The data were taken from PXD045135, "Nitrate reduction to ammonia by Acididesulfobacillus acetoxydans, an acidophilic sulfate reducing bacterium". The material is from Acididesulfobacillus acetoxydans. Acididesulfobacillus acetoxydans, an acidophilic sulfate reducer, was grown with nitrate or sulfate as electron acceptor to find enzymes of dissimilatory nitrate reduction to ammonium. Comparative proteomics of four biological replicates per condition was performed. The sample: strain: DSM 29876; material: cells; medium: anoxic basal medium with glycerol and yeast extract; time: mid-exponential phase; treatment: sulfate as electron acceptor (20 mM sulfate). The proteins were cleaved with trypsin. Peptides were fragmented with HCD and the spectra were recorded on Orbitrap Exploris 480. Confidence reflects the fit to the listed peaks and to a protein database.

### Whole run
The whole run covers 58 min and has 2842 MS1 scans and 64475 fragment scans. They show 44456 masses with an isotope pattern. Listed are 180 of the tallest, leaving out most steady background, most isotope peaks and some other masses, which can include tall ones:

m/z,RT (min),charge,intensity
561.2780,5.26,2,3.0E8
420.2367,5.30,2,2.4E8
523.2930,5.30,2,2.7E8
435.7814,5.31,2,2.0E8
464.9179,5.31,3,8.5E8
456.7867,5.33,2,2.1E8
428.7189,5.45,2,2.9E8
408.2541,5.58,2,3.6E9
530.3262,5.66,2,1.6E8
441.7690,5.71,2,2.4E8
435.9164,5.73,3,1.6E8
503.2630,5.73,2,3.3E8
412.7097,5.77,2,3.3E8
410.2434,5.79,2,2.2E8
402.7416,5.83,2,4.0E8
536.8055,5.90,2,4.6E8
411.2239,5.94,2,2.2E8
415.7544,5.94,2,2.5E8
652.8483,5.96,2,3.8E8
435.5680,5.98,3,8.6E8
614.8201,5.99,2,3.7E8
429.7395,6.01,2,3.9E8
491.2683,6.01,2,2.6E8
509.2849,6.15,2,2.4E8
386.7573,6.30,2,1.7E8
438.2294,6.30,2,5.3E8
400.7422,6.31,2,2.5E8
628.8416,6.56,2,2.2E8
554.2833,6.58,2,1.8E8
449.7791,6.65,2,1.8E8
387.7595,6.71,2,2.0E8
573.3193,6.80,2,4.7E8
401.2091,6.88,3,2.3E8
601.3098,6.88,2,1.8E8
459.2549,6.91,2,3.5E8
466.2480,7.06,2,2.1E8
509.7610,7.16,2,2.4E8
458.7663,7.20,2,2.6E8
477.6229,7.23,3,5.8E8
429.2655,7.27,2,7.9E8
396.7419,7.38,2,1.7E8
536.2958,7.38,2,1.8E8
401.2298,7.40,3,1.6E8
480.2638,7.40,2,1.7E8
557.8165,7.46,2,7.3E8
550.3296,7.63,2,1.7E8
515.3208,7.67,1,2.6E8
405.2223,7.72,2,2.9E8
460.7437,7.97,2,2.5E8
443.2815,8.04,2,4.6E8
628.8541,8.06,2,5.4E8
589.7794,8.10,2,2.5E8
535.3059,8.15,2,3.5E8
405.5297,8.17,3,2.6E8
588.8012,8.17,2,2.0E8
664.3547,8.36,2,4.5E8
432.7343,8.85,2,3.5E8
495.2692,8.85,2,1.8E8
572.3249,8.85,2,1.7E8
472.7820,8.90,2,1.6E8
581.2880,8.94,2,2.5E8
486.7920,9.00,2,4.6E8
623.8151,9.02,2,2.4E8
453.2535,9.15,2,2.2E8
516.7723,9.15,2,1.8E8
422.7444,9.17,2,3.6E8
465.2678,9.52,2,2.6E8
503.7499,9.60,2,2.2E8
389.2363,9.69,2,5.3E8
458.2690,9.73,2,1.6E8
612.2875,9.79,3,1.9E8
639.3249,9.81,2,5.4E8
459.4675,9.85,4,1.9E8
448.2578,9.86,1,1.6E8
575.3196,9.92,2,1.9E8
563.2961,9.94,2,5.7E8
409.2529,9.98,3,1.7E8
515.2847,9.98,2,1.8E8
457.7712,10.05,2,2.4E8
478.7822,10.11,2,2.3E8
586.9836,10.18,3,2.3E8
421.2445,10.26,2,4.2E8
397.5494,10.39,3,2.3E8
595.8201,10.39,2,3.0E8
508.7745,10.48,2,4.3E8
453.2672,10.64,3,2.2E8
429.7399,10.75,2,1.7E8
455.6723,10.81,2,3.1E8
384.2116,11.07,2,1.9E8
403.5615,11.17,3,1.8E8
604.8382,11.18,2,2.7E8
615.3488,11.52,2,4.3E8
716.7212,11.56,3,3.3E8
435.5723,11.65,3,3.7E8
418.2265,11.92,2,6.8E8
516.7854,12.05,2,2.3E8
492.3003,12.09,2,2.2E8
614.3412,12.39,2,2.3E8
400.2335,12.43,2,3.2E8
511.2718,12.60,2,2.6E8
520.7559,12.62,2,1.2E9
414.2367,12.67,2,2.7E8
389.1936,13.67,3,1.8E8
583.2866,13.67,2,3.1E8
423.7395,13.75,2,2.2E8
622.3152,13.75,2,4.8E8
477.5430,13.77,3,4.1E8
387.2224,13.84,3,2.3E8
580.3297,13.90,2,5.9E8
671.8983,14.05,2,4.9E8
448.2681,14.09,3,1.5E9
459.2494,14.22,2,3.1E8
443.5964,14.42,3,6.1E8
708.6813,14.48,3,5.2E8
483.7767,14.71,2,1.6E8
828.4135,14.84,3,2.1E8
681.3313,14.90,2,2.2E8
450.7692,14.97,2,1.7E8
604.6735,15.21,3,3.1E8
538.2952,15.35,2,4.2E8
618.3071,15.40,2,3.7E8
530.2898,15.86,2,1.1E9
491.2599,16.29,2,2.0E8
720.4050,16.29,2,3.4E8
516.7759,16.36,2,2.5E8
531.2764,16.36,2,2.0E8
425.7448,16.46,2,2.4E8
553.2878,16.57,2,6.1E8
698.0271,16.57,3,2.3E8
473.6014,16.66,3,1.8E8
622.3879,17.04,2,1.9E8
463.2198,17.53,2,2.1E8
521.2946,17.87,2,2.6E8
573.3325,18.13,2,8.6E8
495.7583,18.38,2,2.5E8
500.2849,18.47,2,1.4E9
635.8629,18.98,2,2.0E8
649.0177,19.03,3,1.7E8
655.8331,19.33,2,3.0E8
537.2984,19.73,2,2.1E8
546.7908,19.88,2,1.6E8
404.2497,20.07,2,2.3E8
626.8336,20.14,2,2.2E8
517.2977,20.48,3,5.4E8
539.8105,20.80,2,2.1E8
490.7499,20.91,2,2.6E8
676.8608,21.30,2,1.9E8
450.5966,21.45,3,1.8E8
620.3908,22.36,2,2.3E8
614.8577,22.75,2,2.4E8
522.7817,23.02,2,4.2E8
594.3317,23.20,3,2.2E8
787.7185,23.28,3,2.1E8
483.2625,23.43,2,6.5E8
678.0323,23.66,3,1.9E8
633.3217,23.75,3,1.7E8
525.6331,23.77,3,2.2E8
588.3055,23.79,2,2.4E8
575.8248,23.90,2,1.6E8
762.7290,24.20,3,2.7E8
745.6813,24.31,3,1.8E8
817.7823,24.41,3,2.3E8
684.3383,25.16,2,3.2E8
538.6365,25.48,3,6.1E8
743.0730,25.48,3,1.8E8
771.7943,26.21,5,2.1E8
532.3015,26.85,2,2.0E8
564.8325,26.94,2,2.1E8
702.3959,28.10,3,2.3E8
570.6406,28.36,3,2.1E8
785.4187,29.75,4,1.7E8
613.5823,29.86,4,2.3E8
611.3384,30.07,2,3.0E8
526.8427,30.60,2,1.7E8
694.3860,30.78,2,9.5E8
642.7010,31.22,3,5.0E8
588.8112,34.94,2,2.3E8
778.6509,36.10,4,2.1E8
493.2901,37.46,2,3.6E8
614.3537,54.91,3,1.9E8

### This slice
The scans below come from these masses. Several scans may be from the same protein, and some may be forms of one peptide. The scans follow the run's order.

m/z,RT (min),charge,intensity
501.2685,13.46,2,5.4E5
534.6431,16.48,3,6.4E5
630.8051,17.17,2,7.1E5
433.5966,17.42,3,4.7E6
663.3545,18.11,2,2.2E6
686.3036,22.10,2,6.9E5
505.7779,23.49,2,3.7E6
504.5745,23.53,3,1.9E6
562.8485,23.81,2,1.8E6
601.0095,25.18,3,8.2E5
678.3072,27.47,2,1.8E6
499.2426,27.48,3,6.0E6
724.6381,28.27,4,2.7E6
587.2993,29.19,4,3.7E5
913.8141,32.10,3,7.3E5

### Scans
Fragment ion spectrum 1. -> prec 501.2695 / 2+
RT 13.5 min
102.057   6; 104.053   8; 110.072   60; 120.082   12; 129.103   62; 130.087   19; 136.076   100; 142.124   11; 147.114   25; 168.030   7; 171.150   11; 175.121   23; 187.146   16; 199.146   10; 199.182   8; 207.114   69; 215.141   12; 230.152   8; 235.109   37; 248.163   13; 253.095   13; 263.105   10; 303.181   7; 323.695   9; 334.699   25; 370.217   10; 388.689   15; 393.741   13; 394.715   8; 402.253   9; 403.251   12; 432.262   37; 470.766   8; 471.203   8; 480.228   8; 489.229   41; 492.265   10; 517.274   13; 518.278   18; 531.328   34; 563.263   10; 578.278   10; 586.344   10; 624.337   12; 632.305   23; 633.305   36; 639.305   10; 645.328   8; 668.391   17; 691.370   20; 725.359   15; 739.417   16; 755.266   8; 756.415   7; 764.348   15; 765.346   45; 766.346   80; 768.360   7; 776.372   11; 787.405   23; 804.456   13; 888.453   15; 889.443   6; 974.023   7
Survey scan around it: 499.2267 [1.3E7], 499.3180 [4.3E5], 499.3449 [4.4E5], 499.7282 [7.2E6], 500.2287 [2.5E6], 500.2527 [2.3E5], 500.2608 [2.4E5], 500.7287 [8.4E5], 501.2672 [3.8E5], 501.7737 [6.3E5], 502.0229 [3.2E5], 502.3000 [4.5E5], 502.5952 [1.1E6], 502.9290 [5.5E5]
Likeliest peptide: DFAHVAVSR - probable, 90%
Source protein: Peptidase M20 domain-containing protein 2 (DEACI_0856, A0A8S0WLV0)
Matched peaks: immonium H 110.072 | immonium F 120.082 | y1 175.121 | a2 235.109 | b2 263.105 | y6^2 334.699 | y7^2 370.217 | y4 432.262 | b4 471.203 | prec-H2O^2 492.265 | y5 531.328 | y6 668.391

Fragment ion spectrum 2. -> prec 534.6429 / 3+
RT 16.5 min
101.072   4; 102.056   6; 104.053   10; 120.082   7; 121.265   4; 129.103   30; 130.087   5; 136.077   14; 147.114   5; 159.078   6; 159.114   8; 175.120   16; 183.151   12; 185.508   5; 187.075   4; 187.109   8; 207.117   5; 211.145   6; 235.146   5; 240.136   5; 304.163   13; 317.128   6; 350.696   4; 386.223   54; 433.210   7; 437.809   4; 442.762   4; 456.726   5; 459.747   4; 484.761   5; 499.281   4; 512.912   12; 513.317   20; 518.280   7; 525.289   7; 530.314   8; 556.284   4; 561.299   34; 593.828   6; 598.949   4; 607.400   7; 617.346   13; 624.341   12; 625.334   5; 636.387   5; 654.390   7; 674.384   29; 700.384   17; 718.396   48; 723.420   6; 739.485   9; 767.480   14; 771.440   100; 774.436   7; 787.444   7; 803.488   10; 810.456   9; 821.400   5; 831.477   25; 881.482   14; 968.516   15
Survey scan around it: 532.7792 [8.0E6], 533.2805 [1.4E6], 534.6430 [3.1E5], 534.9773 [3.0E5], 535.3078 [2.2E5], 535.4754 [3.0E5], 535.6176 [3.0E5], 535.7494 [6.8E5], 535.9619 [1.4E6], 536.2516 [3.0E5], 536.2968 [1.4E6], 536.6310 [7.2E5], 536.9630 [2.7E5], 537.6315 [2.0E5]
Likeliest peptide: M[Oxidation]RILSTLPIKEER - secure, 99%
Source protein: D-isomer specific 2-hydroxyacid dehydrogenase, NAD-binding domain conserved site (DEACI_1960, A0A8S0W476)
Matched peaks: immonium E 102.056 | immonium M 104.053 | y1 175.120 | internal LP-CO 183.151 | internal LP 211.145 | y2 304.163 | b6-H2O^2 350.696 | y6^2 386.223 | y3 433.210 | y7^2 442.762 | b4 530.314 | y4 561.299 | b5 617.346 | y5 674.384 | b6-H2O 700.384 | b6 718.396 | b7-CH4SO 767.480 | y6 771.440 | a7 803.488 | b7 831.477

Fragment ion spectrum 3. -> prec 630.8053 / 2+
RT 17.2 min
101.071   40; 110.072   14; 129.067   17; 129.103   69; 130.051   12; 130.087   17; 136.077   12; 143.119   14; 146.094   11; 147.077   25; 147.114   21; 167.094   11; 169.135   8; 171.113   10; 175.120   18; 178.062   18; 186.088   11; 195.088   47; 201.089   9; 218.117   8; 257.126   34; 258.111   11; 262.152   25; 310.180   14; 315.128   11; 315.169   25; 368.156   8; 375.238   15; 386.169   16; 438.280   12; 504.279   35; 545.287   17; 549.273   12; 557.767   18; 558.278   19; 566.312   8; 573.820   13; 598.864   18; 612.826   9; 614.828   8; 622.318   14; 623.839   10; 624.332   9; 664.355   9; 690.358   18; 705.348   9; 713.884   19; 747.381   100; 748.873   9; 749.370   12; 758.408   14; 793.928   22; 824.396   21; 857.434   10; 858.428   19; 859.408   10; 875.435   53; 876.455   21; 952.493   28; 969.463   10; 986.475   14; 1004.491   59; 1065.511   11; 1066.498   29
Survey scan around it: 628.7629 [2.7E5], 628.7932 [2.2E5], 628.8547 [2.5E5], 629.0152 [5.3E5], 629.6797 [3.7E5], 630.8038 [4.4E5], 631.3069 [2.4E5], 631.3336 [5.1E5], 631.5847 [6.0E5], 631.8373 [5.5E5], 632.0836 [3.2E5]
Likeliest peptide: AGQEQGWEISR - secure, 99%
Source protein: Methylated-DNA--protein-cysteine methyltransferase (DEACI_1070, A0A8S0XVN8)
Matched peaks: a2 101.071 | b2 129.067 | y1 175.120 | b3 257.126 | y2 262.152 | b4-H2O 368.156 | y3 375.238 | b4 386.169 | y4 504.279 | y9-H2O^2 557.767 | y5 690.358 | y6 747.381 | y7-H2O 857.434 | y7 875.435 | y8-H2O 986.475 | y8 1004.491

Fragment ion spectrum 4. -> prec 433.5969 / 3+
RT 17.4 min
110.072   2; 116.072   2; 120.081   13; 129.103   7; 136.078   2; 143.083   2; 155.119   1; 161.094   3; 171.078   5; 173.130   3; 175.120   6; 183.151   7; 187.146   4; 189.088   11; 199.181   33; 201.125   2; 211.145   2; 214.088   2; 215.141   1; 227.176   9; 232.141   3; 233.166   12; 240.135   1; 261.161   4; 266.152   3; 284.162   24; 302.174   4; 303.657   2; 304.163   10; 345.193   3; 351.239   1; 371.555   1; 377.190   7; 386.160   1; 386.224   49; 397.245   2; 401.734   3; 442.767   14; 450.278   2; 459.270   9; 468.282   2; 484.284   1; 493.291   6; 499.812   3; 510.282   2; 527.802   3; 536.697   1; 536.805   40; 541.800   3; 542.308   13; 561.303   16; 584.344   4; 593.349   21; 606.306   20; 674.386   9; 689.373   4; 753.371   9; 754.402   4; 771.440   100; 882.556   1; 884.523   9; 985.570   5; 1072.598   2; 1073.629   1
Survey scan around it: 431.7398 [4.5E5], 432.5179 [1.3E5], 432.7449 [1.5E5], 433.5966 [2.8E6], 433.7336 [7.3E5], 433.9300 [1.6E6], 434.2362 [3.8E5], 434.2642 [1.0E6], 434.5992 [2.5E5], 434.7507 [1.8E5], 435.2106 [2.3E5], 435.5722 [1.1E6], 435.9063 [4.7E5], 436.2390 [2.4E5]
Against scan 2, the neutral mass is about 303.14 Da lighter. Shared peaks include that scan's y1, y2, y4, y5, y6, y6^2 and y7^2. Shifted by that mass: scan 2's b4 to 227.176 (b2 here).
Likeliest peptide: ILSTLPIKEER - secure, 99%
Source protein: D-isomer specific 2-hydroxyacid dehydrogenase, NAD-binding domain conserved site (DEACI_1960, A0A8S0W476)
Matched peaks: internal ST-CO 161.094 | internal ST-H2O 171.078 | internal LS-CO 173.130 | y1 175.120 | internal LP-CO 183.151 | internal TL-CO 187.146 | internal ST 189.088 | a2 199.181 | internal LS 201.125 | internal LP 211.145 | internal TL 215.141 | b2 227.176 | internal LST-H2O 284.162 | internal LST 302.174 | y2 304.163 | y6^2 386.224 | b4-H2O 397.245 | y7^2 442.767 | internal PIKE 468.282 | y8-H2O^2 484.284 | y8^2 493.291 | y9-H2O^2 527.802 | y9^2 536.805 | y4 561.303 | y10-H2O^2 584.344 | y10^2 593.349 | y5 674.386 | y6 771.440 | y7 884.523 | y8 985.570 | y9 1072.598

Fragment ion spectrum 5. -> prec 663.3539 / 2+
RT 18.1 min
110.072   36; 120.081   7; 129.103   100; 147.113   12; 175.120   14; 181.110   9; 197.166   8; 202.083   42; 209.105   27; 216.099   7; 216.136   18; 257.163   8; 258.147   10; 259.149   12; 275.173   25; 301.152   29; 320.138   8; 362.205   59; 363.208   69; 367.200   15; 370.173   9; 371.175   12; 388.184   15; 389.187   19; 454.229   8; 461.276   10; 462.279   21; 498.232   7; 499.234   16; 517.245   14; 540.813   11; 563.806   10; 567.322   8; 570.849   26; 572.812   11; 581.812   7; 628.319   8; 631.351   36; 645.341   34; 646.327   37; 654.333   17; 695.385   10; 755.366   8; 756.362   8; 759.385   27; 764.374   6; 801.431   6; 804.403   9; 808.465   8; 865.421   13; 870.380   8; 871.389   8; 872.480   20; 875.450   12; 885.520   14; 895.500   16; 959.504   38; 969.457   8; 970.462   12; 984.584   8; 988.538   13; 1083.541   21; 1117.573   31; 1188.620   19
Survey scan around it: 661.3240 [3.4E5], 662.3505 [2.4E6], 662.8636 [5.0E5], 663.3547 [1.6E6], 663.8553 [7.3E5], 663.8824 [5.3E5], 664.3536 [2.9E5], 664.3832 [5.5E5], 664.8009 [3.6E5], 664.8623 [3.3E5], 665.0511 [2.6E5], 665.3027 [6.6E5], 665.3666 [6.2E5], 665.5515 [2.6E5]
Likeliest peptide: M[Oxidation]INRIDLSKGY - probable, 90%
Source protein: D-isomer specific 2-hydroxyacid dehydrogenase, NAD-binding domain conserved site (DEACI_1960, A0A8S0W476)
Matched peaks: y3 367.200 | y4 454.229 | b10-H2O^2 563.806 | y5 567.322 | b10^2 572.812 | prec-CH4SO^2 631.351 | prec-H2O^2 654.333 | b6-CH4SO 695.385 | b6 759.385 | b7 872.480 | b8-CH4SO 895.500 | b8 959.504
Further peaks fit a co-eluting peptide: HAELAEQLGMAR [z=2] - y1 175.120 | b2 209.105 | y7 804.403 | y8 875.450 | y10 1117.573 | y11 1188.620

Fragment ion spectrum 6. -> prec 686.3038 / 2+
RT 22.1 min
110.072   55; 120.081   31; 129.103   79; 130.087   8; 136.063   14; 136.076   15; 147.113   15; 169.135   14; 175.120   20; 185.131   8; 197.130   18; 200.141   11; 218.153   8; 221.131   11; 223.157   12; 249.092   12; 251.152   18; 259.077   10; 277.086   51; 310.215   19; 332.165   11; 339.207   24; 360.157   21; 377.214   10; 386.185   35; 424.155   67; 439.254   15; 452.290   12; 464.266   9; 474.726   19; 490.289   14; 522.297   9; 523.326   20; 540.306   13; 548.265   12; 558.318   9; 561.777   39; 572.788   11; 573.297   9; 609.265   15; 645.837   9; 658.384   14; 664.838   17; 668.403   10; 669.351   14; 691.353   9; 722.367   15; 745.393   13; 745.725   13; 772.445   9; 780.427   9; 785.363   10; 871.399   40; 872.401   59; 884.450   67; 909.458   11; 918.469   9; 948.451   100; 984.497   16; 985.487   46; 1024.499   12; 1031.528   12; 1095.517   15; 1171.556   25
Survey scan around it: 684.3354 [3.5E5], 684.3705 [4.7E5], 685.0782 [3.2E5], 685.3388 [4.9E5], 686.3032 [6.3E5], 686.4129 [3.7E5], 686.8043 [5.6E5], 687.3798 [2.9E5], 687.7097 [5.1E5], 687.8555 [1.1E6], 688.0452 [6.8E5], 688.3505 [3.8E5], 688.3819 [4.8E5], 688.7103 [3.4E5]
Likeliest peptide: M[Oxidation]EFPELTEM[Oxidation]GR - probable, 90%
Source protein: Gamma-glutamyl phosphate reductase (proA, A0A8S0WG84)
Matched peaks: immonium F 120.081 | y1 175.120 | a2 249.092 | b2-H2O 259.077 | b2 277.086 | b3-CH4SO 360.157 | b3 424.155 | y8^2 474.726 | y9^2 548.265 | y5 609.265 | y8-CH4SO 884.450 | y8 948.451 | y9 1095.517

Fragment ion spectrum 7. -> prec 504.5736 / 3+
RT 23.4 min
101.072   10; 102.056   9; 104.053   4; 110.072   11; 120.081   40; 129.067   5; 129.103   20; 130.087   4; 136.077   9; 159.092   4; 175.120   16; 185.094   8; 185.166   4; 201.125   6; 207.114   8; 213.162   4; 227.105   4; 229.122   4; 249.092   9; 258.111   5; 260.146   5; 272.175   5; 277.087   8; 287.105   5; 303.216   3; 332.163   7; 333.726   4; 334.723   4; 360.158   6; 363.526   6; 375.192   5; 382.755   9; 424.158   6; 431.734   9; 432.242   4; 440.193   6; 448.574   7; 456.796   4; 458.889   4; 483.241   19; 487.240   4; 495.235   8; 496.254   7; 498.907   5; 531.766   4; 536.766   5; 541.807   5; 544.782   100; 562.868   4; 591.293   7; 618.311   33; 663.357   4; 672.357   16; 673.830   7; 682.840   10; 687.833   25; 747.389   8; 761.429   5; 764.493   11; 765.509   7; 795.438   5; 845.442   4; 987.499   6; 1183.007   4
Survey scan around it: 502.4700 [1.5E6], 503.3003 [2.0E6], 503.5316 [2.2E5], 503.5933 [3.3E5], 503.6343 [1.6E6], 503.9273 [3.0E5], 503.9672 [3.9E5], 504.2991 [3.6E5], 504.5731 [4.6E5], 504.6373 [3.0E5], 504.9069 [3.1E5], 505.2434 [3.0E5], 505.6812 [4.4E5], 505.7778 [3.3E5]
Against scan 6, this peptide measures about 140.11 Da heavier. The peaks in common include that scan's b2, b3 and y1. Moved by the same mass, divided by the ion's charge: scan 6's y8^2 to 544.782 (y9^2 here), y9^2 to 618.311 (y10^2 here).
Likeliest peptide: M[Oxidation]EFPELTEMGRR - secure, 99%
Source protein: Gamma-glutamyl phosphate reductase (proA, A0A8S0WG84)
Matched peaks: immonium E 102.056 | immonium M 104.053 | immonium F 120.081 | y1 175.120 | internal PE 227.105 | a2 249.092 | y4^2 260.146 | b2 277.087 | b3-CH4SO 360.158 | y9^3 363.526 | y6^2 375.192 | b3 424.158 | y7^2 431.734 | prec-CH4SO^3 483.241 | y8^2 496.254 | y9^2 544.782 | y10^2 618.311 | y11-H2O^2 673.830 | y11^2 682.840 | y7-NH3 845.442

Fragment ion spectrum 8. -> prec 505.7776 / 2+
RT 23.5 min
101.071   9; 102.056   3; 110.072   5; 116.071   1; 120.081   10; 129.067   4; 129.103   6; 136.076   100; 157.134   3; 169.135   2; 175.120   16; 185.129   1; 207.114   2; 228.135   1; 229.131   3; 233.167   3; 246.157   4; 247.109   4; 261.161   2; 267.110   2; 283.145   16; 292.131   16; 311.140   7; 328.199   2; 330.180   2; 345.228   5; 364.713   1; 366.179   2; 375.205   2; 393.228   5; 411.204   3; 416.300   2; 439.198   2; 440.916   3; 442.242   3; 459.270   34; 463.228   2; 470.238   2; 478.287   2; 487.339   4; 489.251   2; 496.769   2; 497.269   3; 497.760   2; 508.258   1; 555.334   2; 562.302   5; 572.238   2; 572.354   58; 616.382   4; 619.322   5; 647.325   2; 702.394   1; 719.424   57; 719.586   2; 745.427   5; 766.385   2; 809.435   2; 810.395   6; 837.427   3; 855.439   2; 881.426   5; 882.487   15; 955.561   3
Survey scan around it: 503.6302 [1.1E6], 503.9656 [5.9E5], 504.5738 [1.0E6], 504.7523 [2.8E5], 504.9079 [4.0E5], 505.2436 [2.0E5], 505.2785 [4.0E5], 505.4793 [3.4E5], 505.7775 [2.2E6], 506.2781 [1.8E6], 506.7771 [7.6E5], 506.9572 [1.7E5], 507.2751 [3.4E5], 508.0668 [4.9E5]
Likeliest peptide: GAYFINVAR - secure, 99%
Source protein: D-isomer specific 2-hydroxyacid dehydrogenase, NAD-binding domain conserved site (DEACI_1960, A0A8S0W476)
Matched peaks: a2 101.071 | immonium F 120.081 | b2 129.067 | immonium Y 136.076 | y1 175.120 | internal IN 228.135 | y2-NH3 229.131 | internal FI-CO 233.167 | y2 246.157 | internal FI 261.161 | internal YF-CO 283.145 | b3 292.131 | internal YF 311.140 | y3-NH3 328.199 | y3 345.228 | internal FIN 375.205 | a4 411.204 | b4 439.198 | y4-NH3 442.242 | y4 459.270 | prec-H2O^2 496.769 | prec-NH3^2 497.269 | y5 572.354 | y6-NH3 702.394 | y6 719.424 | y7 882.487

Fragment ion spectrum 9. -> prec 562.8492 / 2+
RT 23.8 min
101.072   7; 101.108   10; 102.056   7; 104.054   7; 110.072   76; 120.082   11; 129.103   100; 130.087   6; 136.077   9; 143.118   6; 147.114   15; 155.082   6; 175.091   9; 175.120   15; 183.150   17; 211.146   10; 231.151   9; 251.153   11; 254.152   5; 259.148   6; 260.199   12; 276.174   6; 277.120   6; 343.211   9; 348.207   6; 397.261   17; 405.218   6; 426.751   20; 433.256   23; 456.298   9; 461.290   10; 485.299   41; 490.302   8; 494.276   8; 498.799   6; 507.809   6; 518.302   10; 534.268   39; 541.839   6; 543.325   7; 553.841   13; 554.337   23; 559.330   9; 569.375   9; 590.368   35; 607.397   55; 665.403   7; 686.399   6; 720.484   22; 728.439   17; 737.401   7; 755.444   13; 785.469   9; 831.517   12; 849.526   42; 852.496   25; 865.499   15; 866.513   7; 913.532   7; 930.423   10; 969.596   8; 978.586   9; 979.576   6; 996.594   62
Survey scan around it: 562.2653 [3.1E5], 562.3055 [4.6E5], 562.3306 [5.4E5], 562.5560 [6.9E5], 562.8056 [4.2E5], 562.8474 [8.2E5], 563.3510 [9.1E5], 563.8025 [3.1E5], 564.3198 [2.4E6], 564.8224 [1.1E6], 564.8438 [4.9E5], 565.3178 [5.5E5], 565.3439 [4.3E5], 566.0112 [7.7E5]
Likeliest peptide: KFELPLHLK - secure, 99%
Source protein: Methylated-DNA--protein-cysteine methyltransferase (DEACI_1070, A0A8S0XVN8)
Matched peaks: a1 101.108 | immonium E 102.056 | immonium H 110.072 | immonium F 120.082 | y1-H2O 129.103 | y1-NH3 130.087 | y1 147.114 | internal LP-CO 183.150 | internal LP 211.146 | internal LH 251.153 | b2-NH3 259.148 | y2 260.199 | b2 276.174 | internal FE 277.120 | internal PLH 348.207 | y3 397.261 | b3 405.218 | b7^2 433.256 | internal LPLH 461.290 | y8^2 498.799 | b4 518.302 | prec-H2O^2 553.841 | prec-NH3^2 554.337 | y5-NH3 590.368 | y5 607.397 | y6 720.484 | b6 728.439 | y7-H2O 831.517 | y7 849.526 | b7 865.499 | b8 978.586 | y8-NH3 979.576 | y8 996.594
Further peaks fit a co-eluting peptide: ASLPGEILPAR [z=2] - y1 175.120 | y3 343.211 | y4 456.298 | y7 755.444 | y8 852.496

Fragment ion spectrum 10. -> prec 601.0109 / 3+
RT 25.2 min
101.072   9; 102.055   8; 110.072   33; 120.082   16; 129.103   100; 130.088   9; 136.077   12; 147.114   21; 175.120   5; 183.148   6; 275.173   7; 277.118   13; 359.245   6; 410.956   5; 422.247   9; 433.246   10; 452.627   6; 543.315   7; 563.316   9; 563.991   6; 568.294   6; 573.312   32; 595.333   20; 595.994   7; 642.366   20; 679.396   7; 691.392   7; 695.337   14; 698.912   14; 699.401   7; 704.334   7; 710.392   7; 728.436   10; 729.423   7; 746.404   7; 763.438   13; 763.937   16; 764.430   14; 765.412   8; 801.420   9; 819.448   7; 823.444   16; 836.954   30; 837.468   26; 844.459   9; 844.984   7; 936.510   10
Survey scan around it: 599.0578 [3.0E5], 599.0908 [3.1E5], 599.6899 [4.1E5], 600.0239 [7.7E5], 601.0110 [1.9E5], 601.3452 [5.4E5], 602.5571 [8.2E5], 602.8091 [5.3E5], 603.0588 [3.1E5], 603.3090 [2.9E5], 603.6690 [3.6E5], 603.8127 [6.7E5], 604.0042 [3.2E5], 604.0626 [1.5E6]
Relative to scan 9, the neutral mass is about 676.33 Da heavier. Recurring here: scan 9's b6, b7^2 and y1. Shifted by that mass, divided by the ion's charge: that scan's y2 to 936.510 (y8 here), y8^2 to 836.954 (y14^2 here).
Likeliest peptide: KFELPLHLKGTDFQK - secure, 99%
Source protein: Methylated-DNA--protein-cysteine methyltransferase (DEACI_1070, A0A8S0XVN8)
Matched peaks: immonium Q 101.072 | immonium E 102.055 | immonium H 110.072 | immonium F 120.082 | y1-H2O 129.103 | y1-NH3 130.088 | y1 147.114 | y2 275.173 | y3 422.247 | b7^2 433.246 | prec-NH3^3 595.333 | y11^2 642.366 | y6 695.337 | y12^2 698.912 | b6 728.436 | y13^2 763.438 | b13^2 763.937 | b14-NH3^2 819.448 | y7 823.444 | y14^2 836.954 | y8 936.510

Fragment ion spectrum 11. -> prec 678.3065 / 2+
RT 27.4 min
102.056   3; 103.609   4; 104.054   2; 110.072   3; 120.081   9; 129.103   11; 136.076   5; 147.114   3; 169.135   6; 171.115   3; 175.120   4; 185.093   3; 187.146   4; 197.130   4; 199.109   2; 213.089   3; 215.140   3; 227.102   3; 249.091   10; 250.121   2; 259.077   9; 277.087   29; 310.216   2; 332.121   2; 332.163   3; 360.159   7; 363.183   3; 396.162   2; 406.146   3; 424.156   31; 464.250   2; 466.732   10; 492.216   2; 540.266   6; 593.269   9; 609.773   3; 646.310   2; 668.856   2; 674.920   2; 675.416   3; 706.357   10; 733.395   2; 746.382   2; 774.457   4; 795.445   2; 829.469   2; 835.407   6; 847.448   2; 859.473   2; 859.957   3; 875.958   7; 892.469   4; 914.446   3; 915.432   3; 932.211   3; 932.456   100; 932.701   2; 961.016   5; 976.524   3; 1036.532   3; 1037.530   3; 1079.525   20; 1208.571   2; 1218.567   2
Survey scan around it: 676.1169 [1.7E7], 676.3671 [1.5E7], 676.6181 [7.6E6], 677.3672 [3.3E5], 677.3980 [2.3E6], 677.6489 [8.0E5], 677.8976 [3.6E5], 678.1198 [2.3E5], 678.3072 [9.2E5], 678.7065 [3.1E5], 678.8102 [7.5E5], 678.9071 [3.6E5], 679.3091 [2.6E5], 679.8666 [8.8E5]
Against scan 6, this peptide measures about 15.99 Da lighter. Shared peaks include that scan's b2, b3 and y1. Shifted by that mass, divided by the ion's charge: that scan's y5 to 593.269, y8 to 932.456, y8^2 to 466.732, y9 to 1079.525, y9^2 to 540.266.
Likeliest peptide: M[Oxidation]EFPELTEMGR - secure, 99%
Source protein: Gamma-glutamyl phosphate reductase (proA, A0A8S0WG84)
Matched peaks: immonium E 102.056 | immonium M 104.054 | immonium F 120.081 | y1 175.120 | internal LT-CO 187.146 | internal LT-H2O 197.130 | internal PE-CO 199.109 | b2-CH4SO 213.089 | internal LT 215.140 | internal PE 227.102 | a2 249.091 | b2-H2O 259.077 | b2 277.087 | b3-CH4SO 360.159 | y3 363.183 | a3 396.162 | b3-H2O 406.146 | b3 424.156 | y8^2 466.732 | y9^2 540.266 | y5 593.269 | prec-CH4SO^2 646.310 | y6 706.357 | y7 835.407 | y8-H2O 914.446 | y8-NH3 915.432 | y8 932.456 | y9 1079.525 | y10 1208.571

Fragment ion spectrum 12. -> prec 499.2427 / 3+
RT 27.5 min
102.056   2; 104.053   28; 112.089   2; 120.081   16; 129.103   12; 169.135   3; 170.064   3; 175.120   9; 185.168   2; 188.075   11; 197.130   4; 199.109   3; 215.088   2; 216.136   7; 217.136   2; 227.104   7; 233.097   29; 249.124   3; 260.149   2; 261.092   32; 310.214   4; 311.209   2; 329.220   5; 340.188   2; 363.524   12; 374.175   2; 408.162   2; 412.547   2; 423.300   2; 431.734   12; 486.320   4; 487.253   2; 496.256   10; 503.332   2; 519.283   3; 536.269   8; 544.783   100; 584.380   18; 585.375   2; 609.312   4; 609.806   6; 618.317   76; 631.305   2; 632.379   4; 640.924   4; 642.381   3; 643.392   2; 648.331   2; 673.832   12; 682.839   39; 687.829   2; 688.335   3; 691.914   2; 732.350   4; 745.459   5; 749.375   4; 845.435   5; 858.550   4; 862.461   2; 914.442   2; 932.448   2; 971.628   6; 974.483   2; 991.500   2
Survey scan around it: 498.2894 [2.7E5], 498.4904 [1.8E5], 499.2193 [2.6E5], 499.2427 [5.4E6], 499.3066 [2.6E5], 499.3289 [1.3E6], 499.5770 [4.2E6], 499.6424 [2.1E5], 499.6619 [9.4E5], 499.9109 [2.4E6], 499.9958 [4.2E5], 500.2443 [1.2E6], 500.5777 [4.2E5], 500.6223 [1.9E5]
Compared with scan 7, the neutral mass is about 15.99 Da lighter. The peaks in common include that scan's y1, y4^2, y7^2, y8^2, y9^2, y9^3, y10^2 and y11^2. Shifted by that mass: scan 7's b2 to 261.092, b3 to 408.162.
Likeliest peptide: MEFPELTEMGRR - secure, 99%
Source protein: Gamma-glutamyl phosphate reductase (proA, A0A8S0WG84)
Matched peaks: immonium E 102.056 | immonium M 104.053 | immonium R-NH3 112.089 | immonium F 120.081 | y1 175.120 | internal PE-CO 199.109 | internal PE 227.104 | a2 233.097 | y4^2 260.149 | b2 261.092 | internal PEL 340.188 | y9^3 363.524 | internal EFP 374.175 | b3 408.162 | y10^3 412.547 | y7^2 431.734 | y8-H2O^2 487.253 | y8^2 496.256 | y4 519.283 | y9-NH3^2 536.269 | y9^2 544.783 | y10-H2O^2 609.312 | y10-NH3^2 609.806 | y10^2 618.317 | y5-NH3 631.305 | y5 648.331 | y11-H2O^2 673.832 | y11^2 682.839 | y6-NH3 732.350 | y6 749.375 | y7-NH3 845.435 | y7 862.461 | y8-NH3 974.483 | y8 991.500
Further peaks fit a co-eluting peptide: SKIPVLLIEKLSR [z=3] - b2 216.136 | b3 329.220 | y4 503.332 | y5 632.379 | y6 745.459 | y7 858.550 | y8 971.628

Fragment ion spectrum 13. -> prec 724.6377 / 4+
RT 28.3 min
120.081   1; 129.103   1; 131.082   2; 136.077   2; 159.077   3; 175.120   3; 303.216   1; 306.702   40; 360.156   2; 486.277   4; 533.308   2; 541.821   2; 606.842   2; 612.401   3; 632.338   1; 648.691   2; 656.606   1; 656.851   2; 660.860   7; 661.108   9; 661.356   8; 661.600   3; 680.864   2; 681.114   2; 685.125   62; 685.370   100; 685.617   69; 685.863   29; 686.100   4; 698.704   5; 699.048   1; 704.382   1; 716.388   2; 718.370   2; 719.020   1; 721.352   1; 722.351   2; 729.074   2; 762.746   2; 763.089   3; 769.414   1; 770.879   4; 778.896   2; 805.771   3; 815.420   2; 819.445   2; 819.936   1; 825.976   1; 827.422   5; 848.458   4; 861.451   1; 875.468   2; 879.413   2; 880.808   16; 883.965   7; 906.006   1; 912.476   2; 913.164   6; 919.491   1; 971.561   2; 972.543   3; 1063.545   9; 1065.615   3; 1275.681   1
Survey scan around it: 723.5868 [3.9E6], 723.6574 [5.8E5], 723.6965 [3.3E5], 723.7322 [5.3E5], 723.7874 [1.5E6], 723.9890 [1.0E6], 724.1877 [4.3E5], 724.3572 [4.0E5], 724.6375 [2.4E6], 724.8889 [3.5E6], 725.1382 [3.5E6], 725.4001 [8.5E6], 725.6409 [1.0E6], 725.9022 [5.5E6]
Likeliest peptide: ASPPQETSYRQPEQVLIPFDPALRR - probable, 90%
Source protein: Uncharacterized protein (DEACI_0238, A0A8S0XCY4)
Matched peaks: immonium F 120.081 | a2 131.082 | immonium Y 136.077 | b2 159.077 | y1 175.120 | y5^2 306.702 | internal PFD 360.156 | y8^2 486.277 | y5 612.401 | y22^4 660.860 | y22^4 13C 661.108 | y22^4 13C2 661.356 | y23^4 685.125 | y23^4 13C 685.370 | y23^4 13C2 685.617 | y23^4 13C3 685.863 | y18^3 729.074 | y19^3 762.746 | y20^3 805.771 | y14^2 825.976 | y21^3 848.458 | y22^3 880.808 | y23^3 913.164 | y8 971.561

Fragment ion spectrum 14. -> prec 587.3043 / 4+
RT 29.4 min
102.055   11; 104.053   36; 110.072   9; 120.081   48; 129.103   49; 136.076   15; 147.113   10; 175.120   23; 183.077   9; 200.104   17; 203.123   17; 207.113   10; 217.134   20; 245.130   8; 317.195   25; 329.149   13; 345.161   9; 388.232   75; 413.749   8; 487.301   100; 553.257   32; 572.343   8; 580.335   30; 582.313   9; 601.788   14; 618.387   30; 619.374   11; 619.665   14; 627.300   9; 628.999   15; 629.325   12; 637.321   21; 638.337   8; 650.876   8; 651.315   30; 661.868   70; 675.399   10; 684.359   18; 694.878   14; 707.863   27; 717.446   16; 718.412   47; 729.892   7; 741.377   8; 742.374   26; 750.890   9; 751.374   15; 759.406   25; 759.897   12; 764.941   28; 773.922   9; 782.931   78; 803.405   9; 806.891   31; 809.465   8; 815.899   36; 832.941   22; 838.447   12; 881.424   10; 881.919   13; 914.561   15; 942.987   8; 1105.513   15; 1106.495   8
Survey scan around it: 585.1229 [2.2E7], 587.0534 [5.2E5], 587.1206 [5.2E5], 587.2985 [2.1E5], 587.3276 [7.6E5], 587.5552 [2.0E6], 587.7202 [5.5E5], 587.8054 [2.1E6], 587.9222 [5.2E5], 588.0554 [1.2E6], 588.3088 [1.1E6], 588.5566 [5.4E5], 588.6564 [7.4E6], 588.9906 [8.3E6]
Likeliest peptide: TSRPHEEALRELGEYFQGAR - uncertain, 50% or something else - uncertain, 50%
Source protein: Methylated-DNA--protein-cysteine methyltransferase (DEACI_1070, A0A8S0XVN8), if the peptide is right
Matched peaks: immonium E 102.055 | immonium H 110.072 | immonium F 120.081 | immonium Y 136.076 | y1 175.120 | a3 317.195 | y6 741.377 | b14^2 803.405

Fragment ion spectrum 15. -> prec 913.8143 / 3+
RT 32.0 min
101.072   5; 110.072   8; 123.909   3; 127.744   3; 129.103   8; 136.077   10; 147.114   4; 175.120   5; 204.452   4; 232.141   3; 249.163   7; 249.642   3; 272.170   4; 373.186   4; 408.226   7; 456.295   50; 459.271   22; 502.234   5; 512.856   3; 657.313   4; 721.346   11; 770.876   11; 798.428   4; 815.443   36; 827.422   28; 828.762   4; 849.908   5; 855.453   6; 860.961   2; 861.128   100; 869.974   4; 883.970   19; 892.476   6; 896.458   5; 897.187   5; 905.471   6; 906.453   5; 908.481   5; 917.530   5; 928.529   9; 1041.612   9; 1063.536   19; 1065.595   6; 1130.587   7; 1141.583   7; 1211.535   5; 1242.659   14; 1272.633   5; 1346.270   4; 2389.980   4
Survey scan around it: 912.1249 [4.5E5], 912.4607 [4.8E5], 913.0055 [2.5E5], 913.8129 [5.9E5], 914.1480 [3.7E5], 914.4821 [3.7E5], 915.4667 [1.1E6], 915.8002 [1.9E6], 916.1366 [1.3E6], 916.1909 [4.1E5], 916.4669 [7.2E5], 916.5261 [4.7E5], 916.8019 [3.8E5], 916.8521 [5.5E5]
Relative to scan 13, the neutral mass is about 156.10 Da lighter. The peaks in common include scan 13's y1. Shifted by that mass, divided by the ion's charge: that scan's y5 to 456.295 (y4 here), y8 to 815.443 (y7 here), y8^2 to 408.226 (y7^2 here), y23^3 to 861.128 (y22^3 here).
Likeliest peptide: ASPPQETSYRQPEQVLIPFDPALR - probable, 90%
Source protein: Uncharacterized protein (DEACI_0238, A0A8S0XCY4)
Matched peaks: immonium Q 101.072 | immonium Y 136.077 | y1 175.120 | y7^2 408.226 | y4 456.295 | y7 815.443 | b15^2 849.908 | y22^3 861.128 | b16^2 906.453 | y8 928.529 | y9 1041.612 | y21^2 1242.659

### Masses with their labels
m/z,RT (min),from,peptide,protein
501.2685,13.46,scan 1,DFAHVAVSR,Peptidase M20 domain-containing protein 2 (A0A8S0WLV0)
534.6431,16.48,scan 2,M[Oxidation]RILSTLPIKEER,"D-isomer specific 2-hydroxyacid dehydrogenase, NAD-binding domain conserved site (A0A8S0W476)"
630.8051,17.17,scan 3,AGQEQGWEISR,Methylated-DNA--protein-cysteine methyltransferase (A0A8S0XVN8)
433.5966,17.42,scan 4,ILSTLPIKEER,"D-isomer specific 2-hydroxyacid dehydrogenase, NAD-binding domain conserved site (A0A8S0W476)"
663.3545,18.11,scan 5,M[Oxidation]INRIDLSKGY,"D-isomer specific 2-hydroxyacid dehydrogenase, NAD-binding domain conserved site (A0A8S0W476)"
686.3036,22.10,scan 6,M[Oxidation]EFPELTEM[Oxidation]GR,proA
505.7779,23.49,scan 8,GAYFINVAR,"D-isomer specific 2-hydroxyacid dehydrogenase, NAD-binding domain conserved site (A0A8S0W476)"
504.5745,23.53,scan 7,M[Oxidation]EFPELTEMGRR,proA
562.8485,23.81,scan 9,KFELPLHLK,Methylated-DNA--protein-cysteine methyltransferase (A0A8S0XVN8)
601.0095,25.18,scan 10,KFELPLHLKGTDFQK,Methylated-DNA--protein-cysteine methyltransferase (A0A8S0XVN8)
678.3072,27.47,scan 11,M[Oxidation]EFPELTEMGR,proA
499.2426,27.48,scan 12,MEFPELTEMGRR,proA
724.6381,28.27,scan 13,ASPPQETSYRQPEQVLIPFDPALRR,Uncharacterized protein (A0A8S0XCY4)
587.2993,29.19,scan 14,TSRPHEEALRELGEYFQGAR (uncertain),"Methylated-DNA--protein-cysteine methyltransferase (A0A8S0XVN8), if the peptide is right"
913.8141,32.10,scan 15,ASPPQETSYRQPEQVLIPFDPALR,Uncharacterized protein (A0A8S0XCY4)

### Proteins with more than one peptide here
- Scans 2, 4, 5 and 8: 4 peptides of D-isomer specific 2-hydroxyacid dehydrogenase, NAD-binding domain conserved site (DEACI_1960, A0A8S0W476). These scans cover residues 1-13, 217-225 and 302-312 of its 312 residues.
- Scans 3, 9 and 10: 3 peptides of Methylated-DNA--protein-cysteine methyltransferase (DEACI_1070, A0A8S0XVN8). These scans cover residues 180-190 and 300-314 of its 399 residues. Scan 14 may belong here too.
- Scans 6, 7, 11 and 12: 2 peptides of Gamma-glutamyl phosphate reductase (proA, A0A8S0WG84). These scans cover residues 1-12 of its 415 residues.
- Scans 13 and 15: 2 peptides of Uncharacterized protein (DEACI_0238, A0A8S0XCY4). These scans cover residues 2-26 of its 64 residues.